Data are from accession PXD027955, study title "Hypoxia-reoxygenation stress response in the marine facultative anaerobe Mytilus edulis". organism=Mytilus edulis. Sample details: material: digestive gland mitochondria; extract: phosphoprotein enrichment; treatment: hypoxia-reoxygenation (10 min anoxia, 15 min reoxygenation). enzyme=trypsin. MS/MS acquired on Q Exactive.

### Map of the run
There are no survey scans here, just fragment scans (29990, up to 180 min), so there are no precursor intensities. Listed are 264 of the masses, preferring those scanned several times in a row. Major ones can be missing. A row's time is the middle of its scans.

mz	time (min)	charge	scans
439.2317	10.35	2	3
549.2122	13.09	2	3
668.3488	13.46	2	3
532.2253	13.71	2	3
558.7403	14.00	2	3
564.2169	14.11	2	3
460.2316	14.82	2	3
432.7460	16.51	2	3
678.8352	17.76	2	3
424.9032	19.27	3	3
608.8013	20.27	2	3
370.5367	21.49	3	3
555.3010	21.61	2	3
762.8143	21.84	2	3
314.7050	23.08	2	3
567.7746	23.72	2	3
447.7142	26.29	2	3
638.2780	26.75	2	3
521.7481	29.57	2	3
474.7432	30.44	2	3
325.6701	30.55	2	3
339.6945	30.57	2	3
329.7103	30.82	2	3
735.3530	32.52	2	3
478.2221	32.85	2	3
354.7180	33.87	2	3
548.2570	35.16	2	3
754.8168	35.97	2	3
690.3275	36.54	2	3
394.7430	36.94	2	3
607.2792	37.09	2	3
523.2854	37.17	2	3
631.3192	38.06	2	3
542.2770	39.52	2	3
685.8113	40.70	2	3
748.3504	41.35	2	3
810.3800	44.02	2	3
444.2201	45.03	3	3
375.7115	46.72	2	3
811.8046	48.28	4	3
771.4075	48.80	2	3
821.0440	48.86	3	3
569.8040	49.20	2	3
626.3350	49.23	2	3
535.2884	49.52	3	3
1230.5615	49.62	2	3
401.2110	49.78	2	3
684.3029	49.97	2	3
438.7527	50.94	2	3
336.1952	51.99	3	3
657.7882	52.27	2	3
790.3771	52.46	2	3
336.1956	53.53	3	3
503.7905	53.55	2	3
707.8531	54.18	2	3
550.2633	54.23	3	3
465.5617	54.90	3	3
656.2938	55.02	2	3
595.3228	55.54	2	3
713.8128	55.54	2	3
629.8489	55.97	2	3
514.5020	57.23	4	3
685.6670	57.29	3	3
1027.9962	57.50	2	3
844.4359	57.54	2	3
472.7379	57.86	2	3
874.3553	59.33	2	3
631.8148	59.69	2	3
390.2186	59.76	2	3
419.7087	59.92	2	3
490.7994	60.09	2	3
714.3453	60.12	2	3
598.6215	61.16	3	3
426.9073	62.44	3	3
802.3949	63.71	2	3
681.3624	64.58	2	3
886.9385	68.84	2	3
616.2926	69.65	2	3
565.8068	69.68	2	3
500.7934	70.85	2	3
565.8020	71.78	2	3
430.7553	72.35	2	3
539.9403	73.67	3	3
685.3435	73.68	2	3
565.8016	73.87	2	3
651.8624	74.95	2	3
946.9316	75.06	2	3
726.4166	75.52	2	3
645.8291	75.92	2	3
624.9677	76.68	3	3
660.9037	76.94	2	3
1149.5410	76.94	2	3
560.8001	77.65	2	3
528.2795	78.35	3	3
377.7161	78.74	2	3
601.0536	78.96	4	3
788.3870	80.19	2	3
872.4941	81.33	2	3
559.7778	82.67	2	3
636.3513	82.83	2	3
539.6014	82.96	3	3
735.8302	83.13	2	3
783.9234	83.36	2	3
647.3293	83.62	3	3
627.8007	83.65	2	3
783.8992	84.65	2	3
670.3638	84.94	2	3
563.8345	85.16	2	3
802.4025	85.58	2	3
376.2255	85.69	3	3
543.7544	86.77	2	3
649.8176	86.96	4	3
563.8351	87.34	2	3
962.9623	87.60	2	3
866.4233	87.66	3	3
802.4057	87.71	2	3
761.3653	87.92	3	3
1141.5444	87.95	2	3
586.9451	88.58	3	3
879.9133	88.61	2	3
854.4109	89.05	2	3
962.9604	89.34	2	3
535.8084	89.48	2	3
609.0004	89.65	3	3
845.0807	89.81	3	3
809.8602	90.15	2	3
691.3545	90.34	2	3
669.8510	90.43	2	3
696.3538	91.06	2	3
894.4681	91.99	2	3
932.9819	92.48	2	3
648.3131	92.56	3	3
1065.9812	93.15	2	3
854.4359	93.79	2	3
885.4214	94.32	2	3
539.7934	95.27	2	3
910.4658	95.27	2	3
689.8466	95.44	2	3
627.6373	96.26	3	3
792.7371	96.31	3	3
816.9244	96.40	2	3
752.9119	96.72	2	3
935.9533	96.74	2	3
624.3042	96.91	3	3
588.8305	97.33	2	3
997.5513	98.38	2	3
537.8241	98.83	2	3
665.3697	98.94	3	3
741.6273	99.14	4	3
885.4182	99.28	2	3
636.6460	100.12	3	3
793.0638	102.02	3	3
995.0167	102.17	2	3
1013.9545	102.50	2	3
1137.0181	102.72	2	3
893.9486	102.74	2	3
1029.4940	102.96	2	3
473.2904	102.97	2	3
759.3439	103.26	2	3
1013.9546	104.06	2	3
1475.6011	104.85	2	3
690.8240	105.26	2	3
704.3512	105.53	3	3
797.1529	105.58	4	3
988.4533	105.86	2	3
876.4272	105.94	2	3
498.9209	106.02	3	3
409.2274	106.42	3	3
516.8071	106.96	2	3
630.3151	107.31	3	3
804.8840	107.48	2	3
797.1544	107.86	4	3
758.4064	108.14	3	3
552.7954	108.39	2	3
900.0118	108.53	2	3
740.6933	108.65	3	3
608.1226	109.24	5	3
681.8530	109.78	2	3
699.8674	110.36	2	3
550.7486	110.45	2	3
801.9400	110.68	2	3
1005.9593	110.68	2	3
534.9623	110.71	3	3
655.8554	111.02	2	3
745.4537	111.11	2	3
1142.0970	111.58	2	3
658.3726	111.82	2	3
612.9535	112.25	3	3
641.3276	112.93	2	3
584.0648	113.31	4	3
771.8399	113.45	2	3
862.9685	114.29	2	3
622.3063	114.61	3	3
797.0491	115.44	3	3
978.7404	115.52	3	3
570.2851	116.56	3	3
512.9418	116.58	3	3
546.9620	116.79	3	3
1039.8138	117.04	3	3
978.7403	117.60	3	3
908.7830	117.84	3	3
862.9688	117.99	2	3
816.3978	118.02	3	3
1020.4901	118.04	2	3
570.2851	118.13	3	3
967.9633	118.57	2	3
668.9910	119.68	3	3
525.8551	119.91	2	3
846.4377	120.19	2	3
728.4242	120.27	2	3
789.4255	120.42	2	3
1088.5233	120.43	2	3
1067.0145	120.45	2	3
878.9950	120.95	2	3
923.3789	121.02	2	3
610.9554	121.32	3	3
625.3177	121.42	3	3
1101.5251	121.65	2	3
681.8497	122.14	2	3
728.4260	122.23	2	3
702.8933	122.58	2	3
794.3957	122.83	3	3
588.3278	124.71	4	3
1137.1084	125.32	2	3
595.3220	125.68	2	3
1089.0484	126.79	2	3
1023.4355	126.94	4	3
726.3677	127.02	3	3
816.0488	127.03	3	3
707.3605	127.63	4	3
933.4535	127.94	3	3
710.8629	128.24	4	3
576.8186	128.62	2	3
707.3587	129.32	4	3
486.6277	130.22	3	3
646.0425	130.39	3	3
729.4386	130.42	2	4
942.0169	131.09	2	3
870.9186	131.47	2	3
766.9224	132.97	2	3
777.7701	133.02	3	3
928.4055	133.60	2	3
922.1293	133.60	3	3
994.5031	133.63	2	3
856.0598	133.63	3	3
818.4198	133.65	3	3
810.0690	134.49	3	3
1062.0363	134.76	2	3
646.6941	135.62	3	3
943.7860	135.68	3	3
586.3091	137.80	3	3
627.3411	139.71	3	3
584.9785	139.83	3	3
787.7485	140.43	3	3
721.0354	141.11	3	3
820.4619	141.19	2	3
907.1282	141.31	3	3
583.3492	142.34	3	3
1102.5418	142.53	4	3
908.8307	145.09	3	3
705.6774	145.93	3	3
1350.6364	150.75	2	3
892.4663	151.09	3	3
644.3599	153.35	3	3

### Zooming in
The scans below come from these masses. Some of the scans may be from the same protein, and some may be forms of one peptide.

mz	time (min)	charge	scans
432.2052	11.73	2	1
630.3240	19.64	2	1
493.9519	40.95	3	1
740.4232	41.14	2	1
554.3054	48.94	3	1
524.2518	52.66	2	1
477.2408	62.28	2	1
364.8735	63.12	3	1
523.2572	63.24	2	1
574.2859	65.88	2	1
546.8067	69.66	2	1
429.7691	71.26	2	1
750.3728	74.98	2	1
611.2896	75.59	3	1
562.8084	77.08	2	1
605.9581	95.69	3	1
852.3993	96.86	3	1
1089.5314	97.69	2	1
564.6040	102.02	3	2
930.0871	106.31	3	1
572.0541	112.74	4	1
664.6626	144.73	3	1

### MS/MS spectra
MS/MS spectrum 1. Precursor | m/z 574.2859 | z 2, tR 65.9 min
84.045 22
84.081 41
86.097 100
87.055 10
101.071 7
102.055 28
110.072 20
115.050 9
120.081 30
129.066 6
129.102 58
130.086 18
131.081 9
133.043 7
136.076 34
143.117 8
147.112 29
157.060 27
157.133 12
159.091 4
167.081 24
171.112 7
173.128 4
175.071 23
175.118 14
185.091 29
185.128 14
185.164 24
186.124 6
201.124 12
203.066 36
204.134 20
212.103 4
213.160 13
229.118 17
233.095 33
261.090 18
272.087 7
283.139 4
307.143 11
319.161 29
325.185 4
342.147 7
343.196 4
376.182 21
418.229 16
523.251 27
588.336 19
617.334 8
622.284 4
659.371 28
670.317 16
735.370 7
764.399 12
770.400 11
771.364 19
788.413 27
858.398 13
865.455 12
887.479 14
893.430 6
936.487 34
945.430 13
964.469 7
Candidates, best first: {"EMVEAGLVDGK": "99%"}
Explained peaks:
imm(E-H2O) 84.05
imm(K-NH3) 84.08
imm(L/I) 86.10
a1 102.06
y1-H2O 129.10
y1-NH3 130.09
y1 147.11
y2-H2O 186.12
y2 204.13
a2 233.10
b2 261.09
y3 319.16
b3-H2O 342.15
y4 418.23
y6 588.34
y7 659.37
y8-H2O 770.40
y8 788.41
y9 887.48

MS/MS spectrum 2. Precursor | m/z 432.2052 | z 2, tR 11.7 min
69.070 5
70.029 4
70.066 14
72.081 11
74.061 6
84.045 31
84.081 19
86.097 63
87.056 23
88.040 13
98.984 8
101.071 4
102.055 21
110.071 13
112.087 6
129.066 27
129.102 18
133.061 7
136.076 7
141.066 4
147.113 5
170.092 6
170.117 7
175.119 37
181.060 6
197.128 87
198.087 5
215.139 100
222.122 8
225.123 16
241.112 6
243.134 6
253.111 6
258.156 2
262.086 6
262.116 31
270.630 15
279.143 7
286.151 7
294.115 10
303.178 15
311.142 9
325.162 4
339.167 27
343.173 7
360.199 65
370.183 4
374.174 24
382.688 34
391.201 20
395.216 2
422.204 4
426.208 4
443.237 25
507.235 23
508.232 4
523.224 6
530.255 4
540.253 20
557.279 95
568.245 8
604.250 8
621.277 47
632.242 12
Candidates, best first: {"EINM[Oxidation]GQR": "99%"}
Explained peaks:
imm(E-H2O) 84.05
imm(L/I) 86.10
imm(N) 87.06
imm(Q) 101.07
a1 102.06
imm(R-NH3) 112.09
y1 175.12
a2 215.14
b2-H2O 225.12
b2 243.13
y5-CH4SO++ 279.14
y2-NH3 286.15
y2 303.18
y5++ 311.14
b3-H2O 339.17
y3-NH3 343.17
y3 360.20
y4-CH4SO 443.24
y4 507.24
y5-CH4SO 557.28
y5-NH3 604.25
y5 621.28

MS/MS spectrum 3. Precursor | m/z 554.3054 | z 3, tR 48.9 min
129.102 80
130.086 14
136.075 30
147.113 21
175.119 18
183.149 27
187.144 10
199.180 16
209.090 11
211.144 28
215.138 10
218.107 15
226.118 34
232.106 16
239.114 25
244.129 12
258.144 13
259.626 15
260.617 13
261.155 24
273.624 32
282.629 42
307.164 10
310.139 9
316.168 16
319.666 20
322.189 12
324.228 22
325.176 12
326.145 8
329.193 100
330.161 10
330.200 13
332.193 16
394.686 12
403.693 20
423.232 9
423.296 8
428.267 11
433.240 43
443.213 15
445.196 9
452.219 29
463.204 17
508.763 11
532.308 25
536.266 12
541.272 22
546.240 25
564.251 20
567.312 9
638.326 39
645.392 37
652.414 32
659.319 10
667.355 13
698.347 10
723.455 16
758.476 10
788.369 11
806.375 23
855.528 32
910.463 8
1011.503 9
Candidates, best first: {"HTSHTLEPLLVTANK": "99%"}
Explained peaks:
y1-H2O 129.10
y1-NH3 130.09
y1 147.11
int(PL-CO) 183.15
int(TL-CO) 187.14
int(PL) 211.14
int(TL) 215.14
b4++ 232.11
b2 239.11
y2-NH3 244.13
y5-NH3++ 258.14
y2 261.16
b5-H2O++ 273.62
b5++ 282.63
int(PLL) 324.23
b3 326.15
y3 332.19
b7-H2O++ 394.69
b7++ 403.69
int(PLLV) 423.30
y8++ 428.27
y4 433.24
b8-H2O++ 443.21
b4-H2O 445.20
b8++ 452.22
b4 463.20
b9++ 508.76
y5 532.31
b5-H2O 546.24
b5 564.25
y6 645.39
b6-H2O 659.32
y7 758.48
b7-H2O 788.37
b7 806.38
y8 855.53

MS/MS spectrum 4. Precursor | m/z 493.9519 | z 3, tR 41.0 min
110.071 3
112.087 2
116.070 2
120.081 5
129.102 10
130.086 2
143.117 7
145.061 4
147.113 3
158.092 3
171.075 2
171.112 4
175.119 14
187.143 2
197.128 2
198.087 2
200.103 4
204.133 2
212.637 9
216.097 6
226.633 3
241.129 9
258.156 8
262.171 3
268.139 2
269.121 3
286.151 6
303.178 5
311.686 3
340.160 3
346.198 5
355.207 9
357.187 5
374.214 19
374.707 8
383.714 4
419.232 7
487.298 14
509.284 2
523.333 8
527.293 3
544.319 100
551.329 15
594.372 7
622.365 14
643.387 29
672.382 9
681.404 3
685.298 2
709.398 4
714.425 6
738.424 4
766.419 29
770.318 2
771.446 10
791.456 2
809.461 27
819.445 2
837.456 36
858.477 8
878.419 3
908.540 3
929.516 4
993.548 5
Candidates, best first: {"TRPPVASGAVGLAQR": "99%"}
Explained peaks:
imm(R-NH3) 112.09
int(VA-CO) 143.12
int(SG) 145.06
y1-NH3 158.09
int(VA) 171.11
y1 175.12
int(PV) 197.13
int(ASG-H2O) 198.09
int(AQ) 200.10
int(ASG) 216.10
b4++ 226.63
b2-NH3 241.13
b2 258.16
y2-NH3 286.15
y2 303.18
b6++ 311.69
b7-H2O++ 346.20
b3 355.21
y3-NH3 357.19
y3 374.21
b8-H2O++ 374.71
b8++ 383.71
b9++ 419.23
y4 487.30
a5 523.33
y5-NH3 527.29
y5 544.32
b5 551.33
a6 594.37
b6 622.37
y6 643.39
a7 681.40
b7 709.40
y7 714.43
a8 738.42
b8 766.42
y8 771.45
a9 809.46
b9-H2O 819.45
b9 837.46
y9 858.48
y10 929.52
b11 993.55

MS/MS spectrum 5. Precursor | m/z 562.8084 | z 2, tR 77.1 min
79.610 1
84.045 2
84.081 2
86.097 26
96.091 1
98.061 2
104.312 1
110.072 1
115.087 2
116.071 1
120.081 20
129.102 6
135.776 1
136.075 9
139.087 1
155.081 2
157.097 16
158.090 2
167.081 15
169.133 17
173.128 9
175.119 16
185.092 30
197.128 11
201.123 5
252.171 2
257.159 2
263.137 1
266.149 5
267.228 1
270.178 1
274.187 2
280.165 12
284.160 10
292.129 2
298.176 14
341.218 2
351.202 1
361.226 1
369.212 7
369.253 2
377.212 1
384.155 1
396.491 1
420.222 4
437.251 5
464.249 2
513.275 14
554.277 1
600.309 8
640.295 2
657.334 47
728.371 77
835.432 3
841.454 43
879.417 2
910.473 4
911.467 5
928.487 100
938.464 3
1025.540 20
Candidates, best first: {"VPSLAGYYVR": "99%"}
Explained peaks:
imm(L/I) 86.10
imm(Y) 136.08
int(PS-CO) 157.10
y1-NH3 158.09
int(PS-H2O) 167.08
a2 169.13
int(SL-CO) 173.13
y1 175.12
int(PS) 185.09
b2 197.13
int(SL) 201.12
y2-NH3 257.16
int(YV) 263.14
b3-H2O 266.15
y2 274.19
int(PSL-H2O) 280.17
b3 284.16
int(AGY) 292.13
int(PSL) 298.18
int(PSLA) 369.21
int(GYY) 384.16
y3-NH3 420.22
y3 437.25
y9++ 513.28
y4 600.31
y5 657.33
y6 728.37
y7 841.45
y8-H2O 910.47
y8-NH3 911.47
y8 928.49
y9 1025.54

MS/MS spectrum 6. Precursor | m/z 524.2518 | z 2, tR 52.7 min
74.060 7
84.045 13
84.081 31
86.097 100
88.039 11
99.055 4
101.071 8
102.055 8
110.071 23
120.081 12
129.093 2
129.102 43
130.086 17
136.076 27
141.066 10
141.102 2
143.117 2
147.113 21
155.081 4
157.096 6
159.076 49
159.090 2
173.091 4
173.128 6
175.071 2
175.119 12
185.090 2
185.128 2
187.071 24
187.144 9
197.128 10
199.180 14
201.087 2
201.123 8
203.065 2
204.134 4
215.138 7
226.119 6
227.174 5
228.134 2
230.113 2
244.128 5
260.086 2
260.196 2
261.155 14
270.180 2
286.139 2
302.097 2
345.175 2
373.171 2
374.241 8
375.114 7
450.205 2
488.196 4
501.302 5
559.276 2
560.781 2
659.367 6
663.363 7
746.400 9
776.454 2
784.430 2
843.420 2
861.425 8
Candidates, best first: {"DADSGDILNK": "99%"}
Explained peaks:
imm(K-NH3) 84.08
imm(L/I) 86.10
a1 88.04
y1-H2O 129.10
y1-NH3 130.09
y1 147.11
a2 159.08
int(DS-CO) 175.07
b2 187.07
int(IL-CO) 199.18
int(DS) 203.07
int(IL) 227.17
int(LN) 228.13
y2-NH3 244.13
int(DSG) 260.09
y2 261.16
int(GDI) 286.14
b3 302.10
int(SGDI) 373.17
y3 374.24
int(DSGD) 375.11
y6 659.37
y7 746.40
y8-H2O 843.42
y8 861.43

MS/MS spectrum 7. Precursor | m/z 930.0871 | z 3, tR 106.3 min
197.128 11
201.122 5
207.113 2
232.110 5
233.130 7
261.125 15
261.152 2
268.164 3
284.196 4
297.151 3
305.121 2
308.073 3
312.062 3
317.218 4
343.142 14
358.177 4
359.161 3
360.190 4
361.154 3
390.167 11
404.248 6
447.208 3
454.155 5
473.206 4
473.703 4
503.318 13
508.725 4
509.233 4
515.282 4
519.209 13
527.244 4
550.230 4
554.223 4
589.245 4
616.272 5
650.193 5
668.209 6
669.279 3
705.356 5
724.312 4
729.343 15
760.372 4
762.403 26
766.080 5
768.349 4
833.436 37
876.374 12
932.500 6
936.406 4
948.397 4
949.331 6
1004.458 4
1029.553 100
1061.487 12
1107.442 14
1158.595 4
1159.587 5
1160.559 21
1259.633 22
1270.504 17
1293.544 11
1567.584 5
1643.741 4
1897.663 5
Candidates, best first: {"M[Oxidation]LEEPLM[Oxidation]C[Carbamidomethyl]AYC[Carbamidomethyl]VTEPVAGSDVSGIK": "99%"}
Explained peaks:
b2-CH4SO 197.13
int(VT) 201.12
a2 233.13
b2 261.13
int(PVA) 268.16
int(M[Oxidation]C[Carbamidomethyl]) 308.07
y3 317.22
int(C[Carbamidomethyl]VT-H2O) 343.14
int(PLM[Oxidation]) 358.18
int(C[Carbamidomethyl]VT) 361.15
b3 390.17
y4 404.25
y5 503.32
y11++ 515.28
b4 519.21
int(PVAGSD) 527.24
int(PLM[Oxidation]C[Carbamidomethyl]A) 589.25
b5 616.27
b6 729.34
y8 762.40
y9 833.44
b7 876.37
y10 932.50
y11 1029.55
b9 1107.44
y12 1158.60
y13 1259.63
b10 1270.50

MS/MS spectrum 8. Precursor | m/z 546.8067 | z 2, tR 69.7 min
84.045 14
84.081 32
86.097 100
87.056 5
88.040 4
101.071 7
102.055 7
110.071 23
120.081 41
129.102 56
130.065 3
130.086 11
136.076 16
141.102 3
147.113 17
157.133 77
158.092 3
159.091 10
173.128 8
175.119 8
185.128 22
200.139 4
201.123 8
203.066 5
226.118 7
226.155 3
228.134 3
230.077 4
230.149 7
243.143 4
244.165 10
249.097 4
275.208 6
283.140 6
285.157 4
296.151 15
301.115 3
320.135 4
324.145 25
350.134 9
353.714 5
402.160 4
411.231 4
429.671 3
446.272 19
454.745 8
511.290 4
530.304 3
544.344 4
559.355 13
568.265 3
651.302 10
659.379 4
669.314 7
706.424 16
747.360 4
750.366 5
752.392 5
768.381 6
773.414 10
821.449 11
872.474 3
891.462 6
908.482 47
Candidates, best first: {"ALSDFLGNKK": "70%", "ALSDFIGNKK": "30%"}
Mass alone cannot separate the I and L versions.
Explained peaks for the leading candidate:
imm(K-NH3) 84.08
imm(L/I) 86.10
imm(N) 87.06
imm(D) 88.04
imm(F) 120.08
y1-H2O 129.10
y1-NH3 130.09
y1 147.11
a2 157.13
int(LS-CO) 173.13
b2 185.13
int(LS) 201.12
int(SD) 203.07
int(NK) 243.14
a3 244.17
y2 275.21
int(LGN) 285.16
int(SDF) 350.13
y6++ 353.71
y7++ 411.23
y4 446.27
y8++ 454.75
y9++ 511.29
y5 559.36
y6 706.42
y7 821.45
y8-NH3 891.46
y8 908.48

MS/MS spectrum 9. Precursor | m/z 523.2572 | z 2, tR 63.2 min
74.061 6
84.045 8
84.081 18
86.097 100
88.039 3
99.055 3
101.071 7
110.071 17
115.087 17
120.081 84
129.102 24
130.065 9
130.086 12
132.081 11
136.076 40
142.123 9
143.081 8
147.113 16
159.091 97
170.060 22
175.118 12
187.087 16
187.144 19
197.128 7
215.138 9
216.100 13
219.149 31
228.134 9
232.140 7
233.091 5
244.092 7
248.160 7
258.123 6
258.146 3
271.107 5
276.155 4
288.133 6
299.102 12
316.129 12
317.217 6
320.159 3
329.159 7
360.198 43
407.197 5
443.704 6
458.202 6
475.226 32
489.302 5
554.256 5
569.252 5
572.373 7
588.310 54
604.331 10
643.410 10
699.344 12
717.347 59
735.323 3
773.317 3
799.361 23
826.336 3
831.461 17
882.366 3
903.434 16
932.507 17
Candidates, best first: {"AAWEIDQGR": "99%"}
Explained peaks:
imm(E-H2O) 84.05
imm(L/I) 86.10
imm(D) 88.04
imm(Q) 101.07
a2 115.09
b2 143.08
imm(W) 159.09
y1 175.12
y2 232.14
int(DQ) 244.09
int(AW) 258.12
int(WE-CO) 288.13
int(WE) 316.13
b3 329.16
y3 360.20
y7-NH3++ 443.70
b4 458.20
y4 475.23
y5 588.31
y6-H2O 699.34
y6 717.35
y7 903.43

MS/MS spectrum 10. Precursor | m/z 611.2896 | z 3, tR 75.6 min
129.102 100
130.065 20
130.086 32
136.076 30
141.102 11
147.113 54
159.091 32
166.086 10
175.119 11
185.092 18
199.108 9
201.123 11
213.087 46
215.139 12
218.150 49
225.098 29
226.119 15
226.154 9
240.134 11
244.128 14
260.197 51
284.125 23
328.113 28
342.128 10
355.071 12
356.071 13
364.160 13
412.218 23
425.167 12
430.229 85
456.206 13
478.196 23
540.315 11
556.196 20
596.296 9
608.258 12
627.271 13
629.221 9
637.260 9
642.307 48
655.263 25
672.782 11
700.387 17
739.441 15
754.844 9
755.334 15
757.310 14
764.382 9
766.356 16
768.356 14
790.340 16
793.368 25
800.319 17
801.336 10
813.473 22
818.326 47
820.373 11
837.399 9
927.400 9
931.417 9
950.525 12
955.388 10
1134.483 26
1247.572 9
Candidates, best first: {"HSSDEVYHIM[Oxidation]ELDLK": "99%"}
Explained peaks:
y1-H2O 129.10
y1-NH3 130.09
imm(Y) 136.08
y1 147.11
b2 225.10
y2 260.20
y7-H2O++ 430.23
b8++ 478.20
b5 556.20
b10++ 608.26
a6 627.27
b6-H2O 637.26
b6 655.26
b11++ 672.78
y6-CH4SO 700.39
y6 764.38
b7-H2O 800.32
y7-CH4SO 813.47
b7 818.33
y8-CH4SO 950.53
b8 955.39

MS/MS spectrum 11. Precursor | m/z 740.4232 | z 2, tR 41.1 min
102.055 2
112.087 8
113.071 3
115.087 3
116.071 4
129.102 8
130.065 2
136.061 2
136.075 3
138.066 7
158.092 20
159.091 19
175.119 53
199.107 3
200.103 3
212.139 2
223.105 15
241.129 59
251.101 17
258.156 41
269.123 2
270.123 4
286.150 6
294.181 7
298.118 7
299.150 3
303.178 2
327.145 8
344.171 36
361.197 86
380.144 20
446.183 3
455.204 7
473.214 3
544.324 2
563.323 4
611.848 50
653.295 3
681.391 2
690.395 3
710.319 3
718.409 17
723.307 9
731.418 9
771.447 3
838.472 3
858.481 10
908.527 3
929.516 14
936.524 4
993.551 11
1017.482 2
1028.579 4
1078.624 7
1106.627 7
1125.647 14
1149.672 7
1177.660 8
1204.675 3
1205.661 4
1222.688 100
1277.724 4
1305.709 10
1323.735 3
Same neutral mass as scan 4, at another charge and at about the same time. Recurring here: scan 4's b2, b11, y1, y2, y5, y8, y9 and y10.
Candidates, best first: {"TRPPVASGAVGLAQR": "99%"}
Explained peaks:
imm(R-NH3) 112.09
y1-NH3 158.09
y1 175.12
int(AQ) 200.10
b2-NH3 241.13
b2 258.16
y2-NH3 286.15
int(PPV) 294.18
y2 303.18
y5 544.32
y12++ 563.32
y13++ 611.85
y14-NH3++ 681.39
precursor-H2O++ 731.42
y8 771.45
y9 858.48
a10 908.53
y10 929.52
b10 936.52
b11 993.55
y11 1028.58
b12 1106.63
y12 1125.65
a13 1149.67
b13 1177.66
y13-H2O 1204.68
y13-NH3 1205.66
y13 1222.69
a14 1277.72
b14 1305.71

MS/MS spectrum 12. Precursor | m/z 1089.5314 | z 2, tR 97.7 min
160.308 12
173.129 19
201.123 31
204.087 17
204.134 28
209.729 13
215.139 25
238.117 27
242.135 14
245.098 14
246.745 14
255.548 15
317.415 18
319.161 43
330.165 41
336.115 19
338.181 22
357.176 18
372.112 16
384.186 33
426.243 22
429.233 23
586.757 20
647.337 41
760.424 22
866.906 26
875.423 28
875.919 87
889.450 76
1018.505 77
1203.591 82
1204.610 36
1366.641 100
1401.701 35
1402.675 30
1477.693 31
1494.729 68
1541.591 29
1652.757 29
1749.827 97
Candidates, best first: {"VTLDPSAQYNAEELNTLDGK": "99%"}
Explained peaks:
a2 173.13
b2 201.12
y2 204.13
int(TL) 215.14
y3 319.16
int(TLD) 330.17
int(ELN) 357.18
int(PSAQ) 384.19
b4 429.23
y6 647.34
y7 760.42
y16-NH3++ 866.91
y16++ 875.42
y8 889.45
y9 1018.51
y11 1203.59
y12 1366.64
y13-NH3 1477.69
y13 1494.73
y15 1652.76
y16 1749.83

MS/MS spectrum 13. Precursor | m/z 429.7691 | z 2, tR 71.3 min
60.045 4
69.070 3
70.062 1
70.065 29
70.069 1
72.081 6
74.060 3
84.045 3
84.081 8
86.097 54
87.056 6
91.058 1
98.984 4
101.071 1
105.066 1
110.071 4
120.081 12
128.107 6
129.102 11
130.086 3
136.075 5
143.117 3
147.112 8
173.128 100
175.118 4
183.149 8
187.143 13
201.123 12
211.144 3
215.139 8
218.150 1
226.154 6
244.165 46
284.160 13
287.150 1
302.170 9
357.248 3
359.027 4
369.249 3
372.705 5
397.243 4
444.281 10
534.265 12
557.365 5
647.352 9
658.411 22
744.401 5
Candidates, best first: {"SITISLPK": "99%"}
Explained peaks:
a1 60.05
imm(P) 70.07
imm(T) 74.06
imm(K-NH3) 84.08
imm(L/I) 86.10
y1-H2O 129.10
y1-NH3 130.09
y1 147.11
a2 173.13
int(LP-CO) 183.15
int(IT-CO) 187.14
b2 201.12
int(LP) 211.14
int(IT) 215.14
y2-H2O 226.15
y2 244.17
b3-H2O 284.16
b3 302.17
y3 357.25
b4-H2O 397.24
y4 444.28
y5 557.37
y6 658.41

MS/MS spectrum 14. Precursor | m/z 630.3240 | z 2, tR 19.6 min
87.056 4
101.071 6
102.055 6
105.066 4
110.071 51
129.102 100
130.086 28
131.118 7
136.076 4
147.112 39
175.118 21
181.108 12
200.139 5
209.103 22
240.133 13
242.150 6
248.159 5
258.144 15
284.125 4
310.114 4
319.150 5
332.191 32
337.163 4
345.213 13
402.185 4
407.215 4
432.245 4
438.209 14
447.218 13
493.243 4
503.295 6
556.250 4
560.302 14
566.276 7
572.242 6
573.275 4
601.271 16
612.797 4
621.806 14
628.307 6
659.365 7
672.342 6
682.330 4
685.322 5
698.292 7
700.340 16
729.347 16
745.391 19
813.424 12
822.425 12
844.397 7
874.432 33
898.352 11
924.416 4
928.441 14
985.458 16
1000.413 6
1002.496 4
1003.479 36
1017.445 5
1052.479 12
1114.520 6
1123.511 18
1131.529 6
Candidates, best first: {"KGDHYVLN[Deamidated]GQK": "99%"}
Explained peaks:
imm(Q) 101.07
imm(H) 110.07
y1-H2O 129.10
y1-NH3 130.09
imm(Y) 136.08
y1 147.11
y2-NH3 258.14
b3-NH3 284.13
int(GDH) 310.11
y3 332.19
b7++ 407.22
b4 438.21
y4 447.22
b9++ 493.24
y5 560.30
y10++ 566.28
a5 573.28
b5 601.27
precursor-NH3++ 621.81
y6 659.37
a6 672.34
b6-H2O 682.33
b6 700.34
b7 813.42
y7 822.43
b8 928.44
b9 985.46
y10-NH3 1114.52
y10 1131.53

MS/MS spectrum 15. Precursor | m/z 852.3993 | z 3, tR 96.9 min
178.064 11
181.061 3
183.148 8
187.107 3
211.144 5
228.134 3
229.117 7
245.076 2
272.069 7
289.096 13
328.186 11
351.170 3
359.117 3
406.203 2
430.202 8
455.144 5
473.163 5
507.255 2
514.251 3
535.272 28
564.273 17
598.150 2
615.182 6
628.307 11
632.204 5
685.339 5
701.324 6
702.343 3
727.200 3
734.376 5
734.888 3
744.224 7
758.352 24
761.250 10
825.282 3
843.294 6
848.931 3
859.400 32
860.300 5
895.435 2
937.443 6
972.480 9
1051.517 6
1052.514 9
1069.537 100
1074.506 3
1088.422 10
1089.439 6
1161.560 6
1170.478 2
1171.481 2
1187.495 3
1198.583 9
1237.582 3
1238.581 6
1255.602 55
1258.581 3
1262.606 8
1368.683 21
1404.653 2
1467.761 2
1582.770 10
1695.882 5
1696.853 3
Candidates, best first: {"C[Carbamidomethyl]QNNDEVLDVLGEPITGHGTSGSR": "99%"}
Explained peaks:
int(PI-CO) 183.15
int(PI) 211.14
int(EV) 229.12
int(DE) 245.08
b2-NH3 272.07
b2 289.10
int(VLD) 328.19
y7++ 351.17
int(NDE) 359.12
y4 406.20
y9++ 430.20
int(NNDE) 473.16
y5 507.26
y11++ 535.27
y6 564.27
b5-NH3 615.18
y13++ 628.31
b5 632.20
y7 701.32
y15++ 734.38
b6-NH3 744.22
y8 758.35
b6 761.25
b7-NH3 843.29
y9 859.40
y10 972.48
y11-H2O 1051.52
y11-NH3 1052.51
y11 1069.54
b9 1088.42
b10-NH3 1170.48
b10-NH3 iso1 1171.48
b10 1187.50
y12 1198.58
y13-H2O 1237.58
y13-NH3 1238.58
y13 1255.60
y14 1368.68
y15 1467.76
y16 1582.77
y17 1695.88

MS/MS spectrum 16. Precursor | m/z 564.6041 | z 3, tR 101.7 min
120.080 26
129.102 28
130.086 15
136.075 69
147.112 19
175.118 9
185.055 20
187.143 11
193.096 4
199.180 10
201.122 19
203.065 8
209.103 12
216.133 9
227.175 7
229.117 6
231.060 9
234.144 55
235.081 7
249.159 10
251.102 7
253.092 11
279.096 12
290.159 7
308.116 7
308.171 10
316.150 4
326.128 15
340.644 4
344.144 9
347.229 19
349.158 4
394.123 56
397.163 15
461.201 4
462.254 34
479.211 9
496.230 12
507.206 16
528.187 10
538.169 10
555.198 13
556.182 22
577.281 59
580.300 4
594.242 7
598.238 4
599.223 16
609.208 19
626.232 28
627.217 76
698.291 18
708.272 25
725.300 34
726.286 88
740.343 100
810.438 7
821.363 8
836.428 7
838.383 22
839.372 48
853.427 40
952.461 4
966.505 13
Candidates, best first: {"LDEERPLHYNYDK": "75%"}
Explained peaks:
y1-H2O 129.10
y1-NH3 130.09
imm(Y) 136.08
y1 147.11
a2 201.12
b2 229.12
b9++ 577.28
b6 740.34
y6-H2O 821.36
b7-NH3 836.43
y6 839.37
b7 853.43
y7 952.46

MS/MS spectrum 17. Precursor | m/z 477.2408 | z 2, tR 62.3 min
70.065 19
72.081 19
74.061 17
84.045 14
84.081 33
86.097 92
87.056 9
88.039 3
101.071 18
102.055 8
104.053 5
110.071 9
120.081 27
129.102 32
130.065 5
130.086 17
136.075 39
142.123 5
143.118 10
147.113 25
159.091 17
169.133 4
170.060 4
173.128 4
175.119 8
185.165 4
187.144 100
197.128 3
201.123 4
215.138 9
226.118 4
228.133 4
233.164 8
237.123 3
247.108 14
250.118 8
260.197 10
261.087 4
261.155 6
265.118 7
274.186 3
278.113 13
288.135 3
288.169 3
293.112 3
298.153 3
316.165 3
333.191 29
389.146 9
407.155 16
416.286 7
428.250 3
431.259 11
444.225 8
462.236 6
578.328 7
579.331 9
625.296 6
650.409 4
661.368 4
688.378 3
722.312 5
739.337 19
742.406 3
Candidates, best first: {"TLNYEWK": "98%"}
Explained peaks:
a1 74.06
imm(E-H2O) 84.05
imm(K-NH3) 84.08
imm(L/I) 86.10
imm(N) 87.06
imm(E) 102.06
y1-H2O 129.10
y1-NH3 130.09
imm(Y) 136.08
y1 147.11
imm(W) 159.09
a2 187.14
b2-H2O 197.13
b2 215.14
int(LN) 228.13
int(NY-CO) 250.12
int(YE-CO) 265.12
int(NY) 278.11
int(YE) 293.11
y2-NH3 316.17
y2 333.19
int(NYE-H2O) 389.15
int(NYE) 407.16
y3-H2O 444.23
y3 462.24
y4 625.30
y5-NH3 722.31
y5 739.34

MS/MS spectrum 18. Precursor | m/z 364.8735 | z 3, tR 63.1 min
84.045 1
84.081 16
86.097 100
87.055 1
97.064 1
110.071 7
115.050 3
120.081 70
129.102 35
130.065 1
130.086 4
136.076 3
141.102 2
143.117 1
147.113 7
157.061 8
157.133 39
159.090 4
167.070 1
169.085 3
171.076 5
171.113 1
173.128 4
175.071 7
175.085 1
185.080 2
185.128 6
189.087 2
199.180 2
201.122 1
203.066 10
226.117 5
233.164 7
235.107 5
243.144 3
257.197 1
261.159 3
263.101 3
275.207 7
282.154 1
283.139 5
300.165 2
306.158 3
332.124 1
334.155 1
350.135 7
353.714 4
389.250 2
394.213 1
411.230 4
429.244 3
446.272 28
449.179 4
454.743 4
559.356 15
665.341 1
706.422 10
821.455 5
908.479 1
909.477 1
Candidates, best first: {"ALSDFLGNKK": "70%", "ALSDFIGNKK": "30%"}
Mass alone cannot separate the I and L versions.
Explained peaks for the leading candidate:
imm(K-NH3) 84.08
imm(L/I) 86.10
imm(N) 87.06
imm(F) 120.08
y1-H2O 129.10
y1-NH3 130.09
int(LG-CO) 143.12
y1 147.11
a2 157.13
int(LG) 171.11
int(LS-CO) 173.13
int(SD-CO) 175.07
b2 185.13
int(LS) 201.12
int(SD) 203.07
int(FL-CO) 233.16
int(DF-CO) 235.11
int(NK) 243.14
y2-H2O 257.20
int(FL) 261.16
int(DF) 263.10
y2 275.21
int(GNK) 300.17
int(SDF-H2O) 332.12
int(SDF) 350.14
y6++ 353.71
y3 389.25
y7++ 411.23
y4-NH3 429.24
y4 446.27
y8++ 454.74
y5 559.36
y6 706.42
y7 821.46
y8 908.48
y8 iso1 909.48

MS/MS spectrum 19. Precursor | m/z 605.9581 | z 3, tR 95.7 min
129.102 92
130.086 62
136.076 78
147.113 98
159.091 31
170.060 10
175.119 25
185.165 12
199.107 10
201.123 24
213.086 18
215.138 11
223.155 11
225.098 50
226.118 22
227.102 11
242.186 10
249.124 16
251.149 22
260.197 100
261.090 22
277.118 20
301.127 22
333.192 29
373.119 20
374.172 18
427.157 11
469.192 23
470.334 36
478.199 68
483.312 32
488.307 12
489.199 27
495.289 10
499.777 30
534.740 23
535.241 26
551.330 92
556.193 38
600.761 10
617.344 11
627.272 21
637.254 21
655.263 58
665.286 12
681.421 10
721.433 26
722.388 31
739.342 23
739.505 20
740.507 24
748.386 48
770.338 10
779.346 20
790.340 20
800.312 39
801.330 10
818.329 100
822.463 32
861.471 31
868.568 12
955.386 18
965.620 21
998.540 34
Relative to scan 10, the neutral mass is about 15.99 Da lighter. The peaks in common include that scan's b2, b5, b6, b7, b8, b8++, y1 and y2. Shifted by that mass: that scan's y6 to 748.39.
Candidates, best first: {"HSSDEVYHIMELDLK": "99%"}
Explained peaks:
y1-H2O 129.10
y1-NH3 130.09
imm(Y) 136.08
y1 147.11
int(HI-CO) 223.16
b2 225.10
y2-H2O 242.19
int(HI) 251.15
y2 260.20
int(ME) 261.09
int(YH) 301.13
int(IME) 374.17
b4 427.16
b8-H2O++ 469.19
b8++ 478.20
y4 488.31
int(MELD) 489.20
y8++ 499.78
b9++ 534.74
b9++ iso1 535.24
b5 556.19
y5 617.34
a6 627.27
b6-H2O 637.25
b6 655.26
y6 748.39
a7 790.34
b7-H2O 800.31
b7 818.33
y7 861.47
b8 955.39
y8 998.54

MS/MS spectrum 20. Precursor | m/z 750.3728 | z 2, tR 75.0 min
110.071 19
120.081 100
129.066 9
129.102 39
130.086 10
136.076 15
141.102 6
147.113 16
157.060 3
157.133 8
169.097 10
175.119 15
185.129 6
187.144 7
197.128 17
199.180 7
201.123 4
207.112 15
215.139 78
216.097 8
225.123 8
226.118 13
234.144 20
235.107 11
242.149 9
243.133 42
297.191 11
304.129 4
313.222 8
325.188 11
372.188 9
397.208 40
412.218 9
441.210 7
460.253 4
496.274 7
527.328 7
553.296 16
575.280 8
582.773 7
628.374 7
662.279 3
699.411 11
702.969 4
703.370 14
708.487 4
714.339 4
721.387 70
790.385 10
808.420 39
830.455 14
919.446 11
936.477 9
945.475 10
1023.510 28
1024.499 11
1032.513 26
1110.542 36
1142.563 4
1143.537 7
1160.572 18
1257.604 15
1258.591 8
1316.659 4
Candidates, best first: {"ELFSSQSPAGVYSK": "99%"}
Explained peaks:
imm(F) 120.08
int(AG) 129.07
y1-H2O 129.10
y1-NH3 130.09
imm(Y) 136.08
int(PA-CO) 141.10
y1 147.11
int(PA) 169.10
int(FS-CO) 207.11
a2 215.14
int(SQ) 216.10
b2-H2O 225.12
int(PAG) 226.12
y2 234.14
int(FS) 235.11
b2 243.13
int(PAGV) 325.19
b3-H2O 372.19
y3 397.21
y4 496.27
y5 553.30
int(PAGVYS) 575.28
y7-H2O 703.37
y7 721.39
y8 808.42
y9-NH3 919.45
y9 936.48
y10 1023.51
y11 1110.54
y12 1257.60

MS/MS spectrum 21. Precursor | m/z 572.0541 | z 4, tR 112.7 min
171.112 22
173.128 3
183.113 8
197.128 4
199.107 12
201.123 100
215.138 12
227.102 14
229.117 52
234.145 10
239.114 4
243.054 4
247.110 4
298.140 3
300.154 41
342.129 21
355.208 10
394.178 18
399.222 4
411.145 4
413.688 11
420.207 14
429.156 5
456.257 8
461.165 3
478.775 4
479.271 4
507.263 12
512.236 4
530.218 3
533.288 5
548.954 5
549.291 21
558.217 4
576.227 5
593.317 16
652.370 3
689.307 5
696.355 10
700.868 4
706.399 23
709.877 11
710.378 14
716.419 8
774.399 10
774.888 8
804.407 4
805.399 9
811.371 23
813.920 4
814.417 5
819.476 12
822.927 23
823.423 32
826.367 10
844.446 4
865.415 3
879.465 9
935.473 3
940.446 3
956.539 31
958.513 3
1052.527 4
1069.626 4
Candidates, best first: {"DLAVELPEDSFIHILHTHAK": "99%"}
Explained peaks:
int(AV) 171.11
int(PE-CO) 199.11
a2 201.12
int(PE) 227.10
b2 229.12
int(HT) 239.11
b3 300.15
int(PED) 342.13
y3 355.21
b4 399.22
y4 456.26
y8++ 478.78
y14+++ 548.95
int(PEDSF) 576.23
y5 593.32
y11++ 652.37
y12-H2O++ 700.87
y6 706.40
y12++ 709.88
y12++ iso1 710.38
y13++ 774.40
y14-H2O++ 813.92
y14-NH3++ 814.42
y7 819.48
y14++ 822.93
y14++ iso1 823.42
y15++ 879.47
y16-NH3++ 935.47
y8 956.54
y9 1069.63

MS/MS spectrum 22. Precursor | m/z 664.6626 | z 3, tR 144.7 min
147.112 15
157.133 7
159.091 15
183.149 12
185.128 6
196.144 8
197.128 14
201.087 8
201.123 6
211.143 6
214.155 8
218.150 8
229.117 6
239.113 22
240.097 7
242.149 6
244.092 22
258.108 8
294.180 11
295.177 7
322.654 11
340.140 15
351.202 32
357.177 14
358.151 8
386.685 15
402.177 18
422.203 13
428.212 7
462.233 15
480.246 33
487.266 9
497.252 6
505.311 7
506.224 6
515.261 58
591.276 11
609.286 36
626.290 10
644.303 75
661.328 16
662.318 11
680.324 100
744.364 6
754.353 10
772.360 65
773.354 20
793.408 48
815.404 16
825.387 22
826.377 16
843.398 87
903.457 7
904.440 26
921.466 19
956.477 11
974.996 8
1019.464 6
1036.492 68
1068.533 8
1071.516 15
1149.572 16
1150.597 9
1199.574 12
Candidates, best first: {"HTYLEQALDQLAEEGFK": "99%"}
Explained peaks:
y1 147.11
int(AL-CO) 157.13
int(AL) 185.13
int(AE) 201.09
int(LD-CO) 201.12
int(QL-CO) 214.16
int(LD) 229.12
b2 239.11
int(EQ-H2O) 240.10
int(QL) 242.15
int(DQ) 244.09
int(EQ) 258.11
y2 294.18
b5++ 322.65
y3 351.20
int(LDQ) 357.18
b6++ 386.69
b3 402.18
b7++ 422.20
int(QALD) 428.21
y4-H2O 462.23
y4 480.25
a4 487.27
b4-H2O 497.25
b4 515.26
y5-H2O 591.28
y5 609.29
b5-H2O 626.29
b5 644.30
y6-H2O 662.32
y6 680.32
a6 744.36
b6-H2O 754.35
b6 772.36
y7 793.41
a7 815.40
b7-H2O 825.39
b7-NH3 826.38
b7 843.40
y8-H2O 903.46
y8-NH3 904.44
y8 921.47
b8 956.48
y9-NH3 1019.46
y9 1036.49
b9 1071.52
y10 1149.57
b10 1199.57

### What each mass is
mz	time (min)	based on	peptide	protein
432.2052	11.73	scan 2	EINM[Oxidation]GQR	Medium-chain specific acyl-CoA dehydrogenase, mitochondrial (A0A8S3UN61)
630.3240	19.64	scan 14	KGDHYVLN[Deamidated]GQK	Medium-chain specific acyl-CoA dehydrogenase, mitochondrial (A0A8S3UN61)
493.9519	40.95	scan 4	TRPPVASGAVGLAQR	Medium-chain specific acyl-CoA dehydrogenase, mitochondrial (A0A8S3UN61)
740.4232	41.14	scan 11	TRPPVASGAVGLAQR	Medium-chain specific acyl-CoA dehydrogenase, mitochondrial (A0A8S3UN61)
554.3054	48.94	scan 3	HTSHTLEPLLVTANK	non-specific serine/threonine protein kinase (A0A8S3UD62)
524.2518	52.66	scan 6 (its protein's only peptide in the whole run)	DADSGDILNK	Signal transducer and activator of transcription (A0A8S3PW93) (rests on one peptide)
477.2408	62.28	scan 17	TLNYEWK	non-specific serine/threonine protein kinase (A0A8S3UD62)
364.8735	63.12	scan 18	ALSDFLGNKK (I or L uncertain)	Failed axon connections homolog (A0A8S3RQK6)
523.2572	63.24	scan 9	AAWEIDQGR	Medium-chain specific acyl-CoA dehydrogenase, mitochondrial (A0A8S3UN61)
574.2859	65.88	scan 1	EMVEAGLVDGK	non-specific serine/threonine protein kinase (A0A8S3V6C4)
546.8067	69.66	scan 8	ALSDFLGNKK (I or L uncertain)	Failed axon connections homolog (A0A8S3RQK6)
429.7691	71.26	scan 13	SITISLPK	KCTD8_12_16 (A0A8S3TDT5)
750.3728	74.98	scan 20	ELFSSQSPAGVYSK	TIM21-like protein, mitochondrial (A0A8S3TXW2)
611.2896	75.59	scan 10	HSSDEVYHIM[Oxidation]ELDLK	Failed axon connections homolog (A0A8S3RQK6)
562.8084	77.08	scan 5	VPSLAGYYVR	Failed axon connections homolog (A0A8S3RQK6)
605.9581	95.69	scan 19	HSSDEVYHIMELDLK	Failed axon connections homolog (A0A8S3RQK6)
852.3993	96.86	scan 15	C[Carbamidomethyl]QNNDEVLDVLGEPITGHGTSGSR	TIM21-like protein, mitochondrial (A0A8S3TXW2)
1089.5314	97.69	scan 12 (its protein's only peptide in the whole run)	VTLDPSAQYNAEELNTLDGK	TRAPPC13 (A0A8S3V590) (rests on one peptide)
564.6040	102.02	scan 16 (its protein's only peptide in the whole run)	LDEERPLHYNYDK (uncertain)	Mab-21-like nucleotidyltransferase domain-containing protein (A0A8S3Q037), if the peptide is right (rests on one peptide)
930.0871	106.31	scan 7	M[Oxidation]LEEPLM[Oxidation]C[Carbamidomethyl]AYC[Carbamidomethyl]VTEPVAGSDVSGIK	Medium-chain specific acyl-CoA dehydrogenase, mitochondrial (A0A8S3UN61)
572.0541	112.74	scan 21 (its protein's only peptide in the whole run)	DLAVELPEDSFIHILHTHAK	GPAT/DHAPAT C-terminal domain-containing protein (A0A8S3U0F5) (rests on one peptide)
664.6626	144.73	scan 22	HTYLEQALDQLAEEGFK	KCTD8_12_16 (A0A8S3TDT5)

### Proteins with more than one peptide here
- Scans 2, 4, 7, 9, 11 and 14: 5 peptides of Medium-chain specific acyl-CoA dehydrogenase, mitochondrial (MEDL_58753, A0A8S3UN61). These scans cover residues 157-181, 187-197, 245-251, 288-302 and 348-356 of its 394 residues.
- Scans 3 and 17: 2 peptides of non-specific serine/threonine protein kinase (MEDL_55897, A0A8S3UD62). These scans cover residues 390-404 and 437-443 of its 605 residues.
- Scans 5, 8, 10, 18 and 19: 3 peptides of Failed axon connections homolog (MEDL_21447, A0A8S3RQK6). These scans cover residues 163-172 and 187-211 of its 280 residues.
- Scans 13 and 22: 2 peptides of KCTD8_12_16 (MEDL_44680, A0A8S3TDT5). These scans cover residues 104-111 and 206-222 of its 259 residues.
- Scans 15 and 20: 2 peptides of TIM21-like protein, mitochondrial (MEDL_50818, A0A8S3TXW2). These scans cover residues 124-137 and 142-165 of its 545 residues.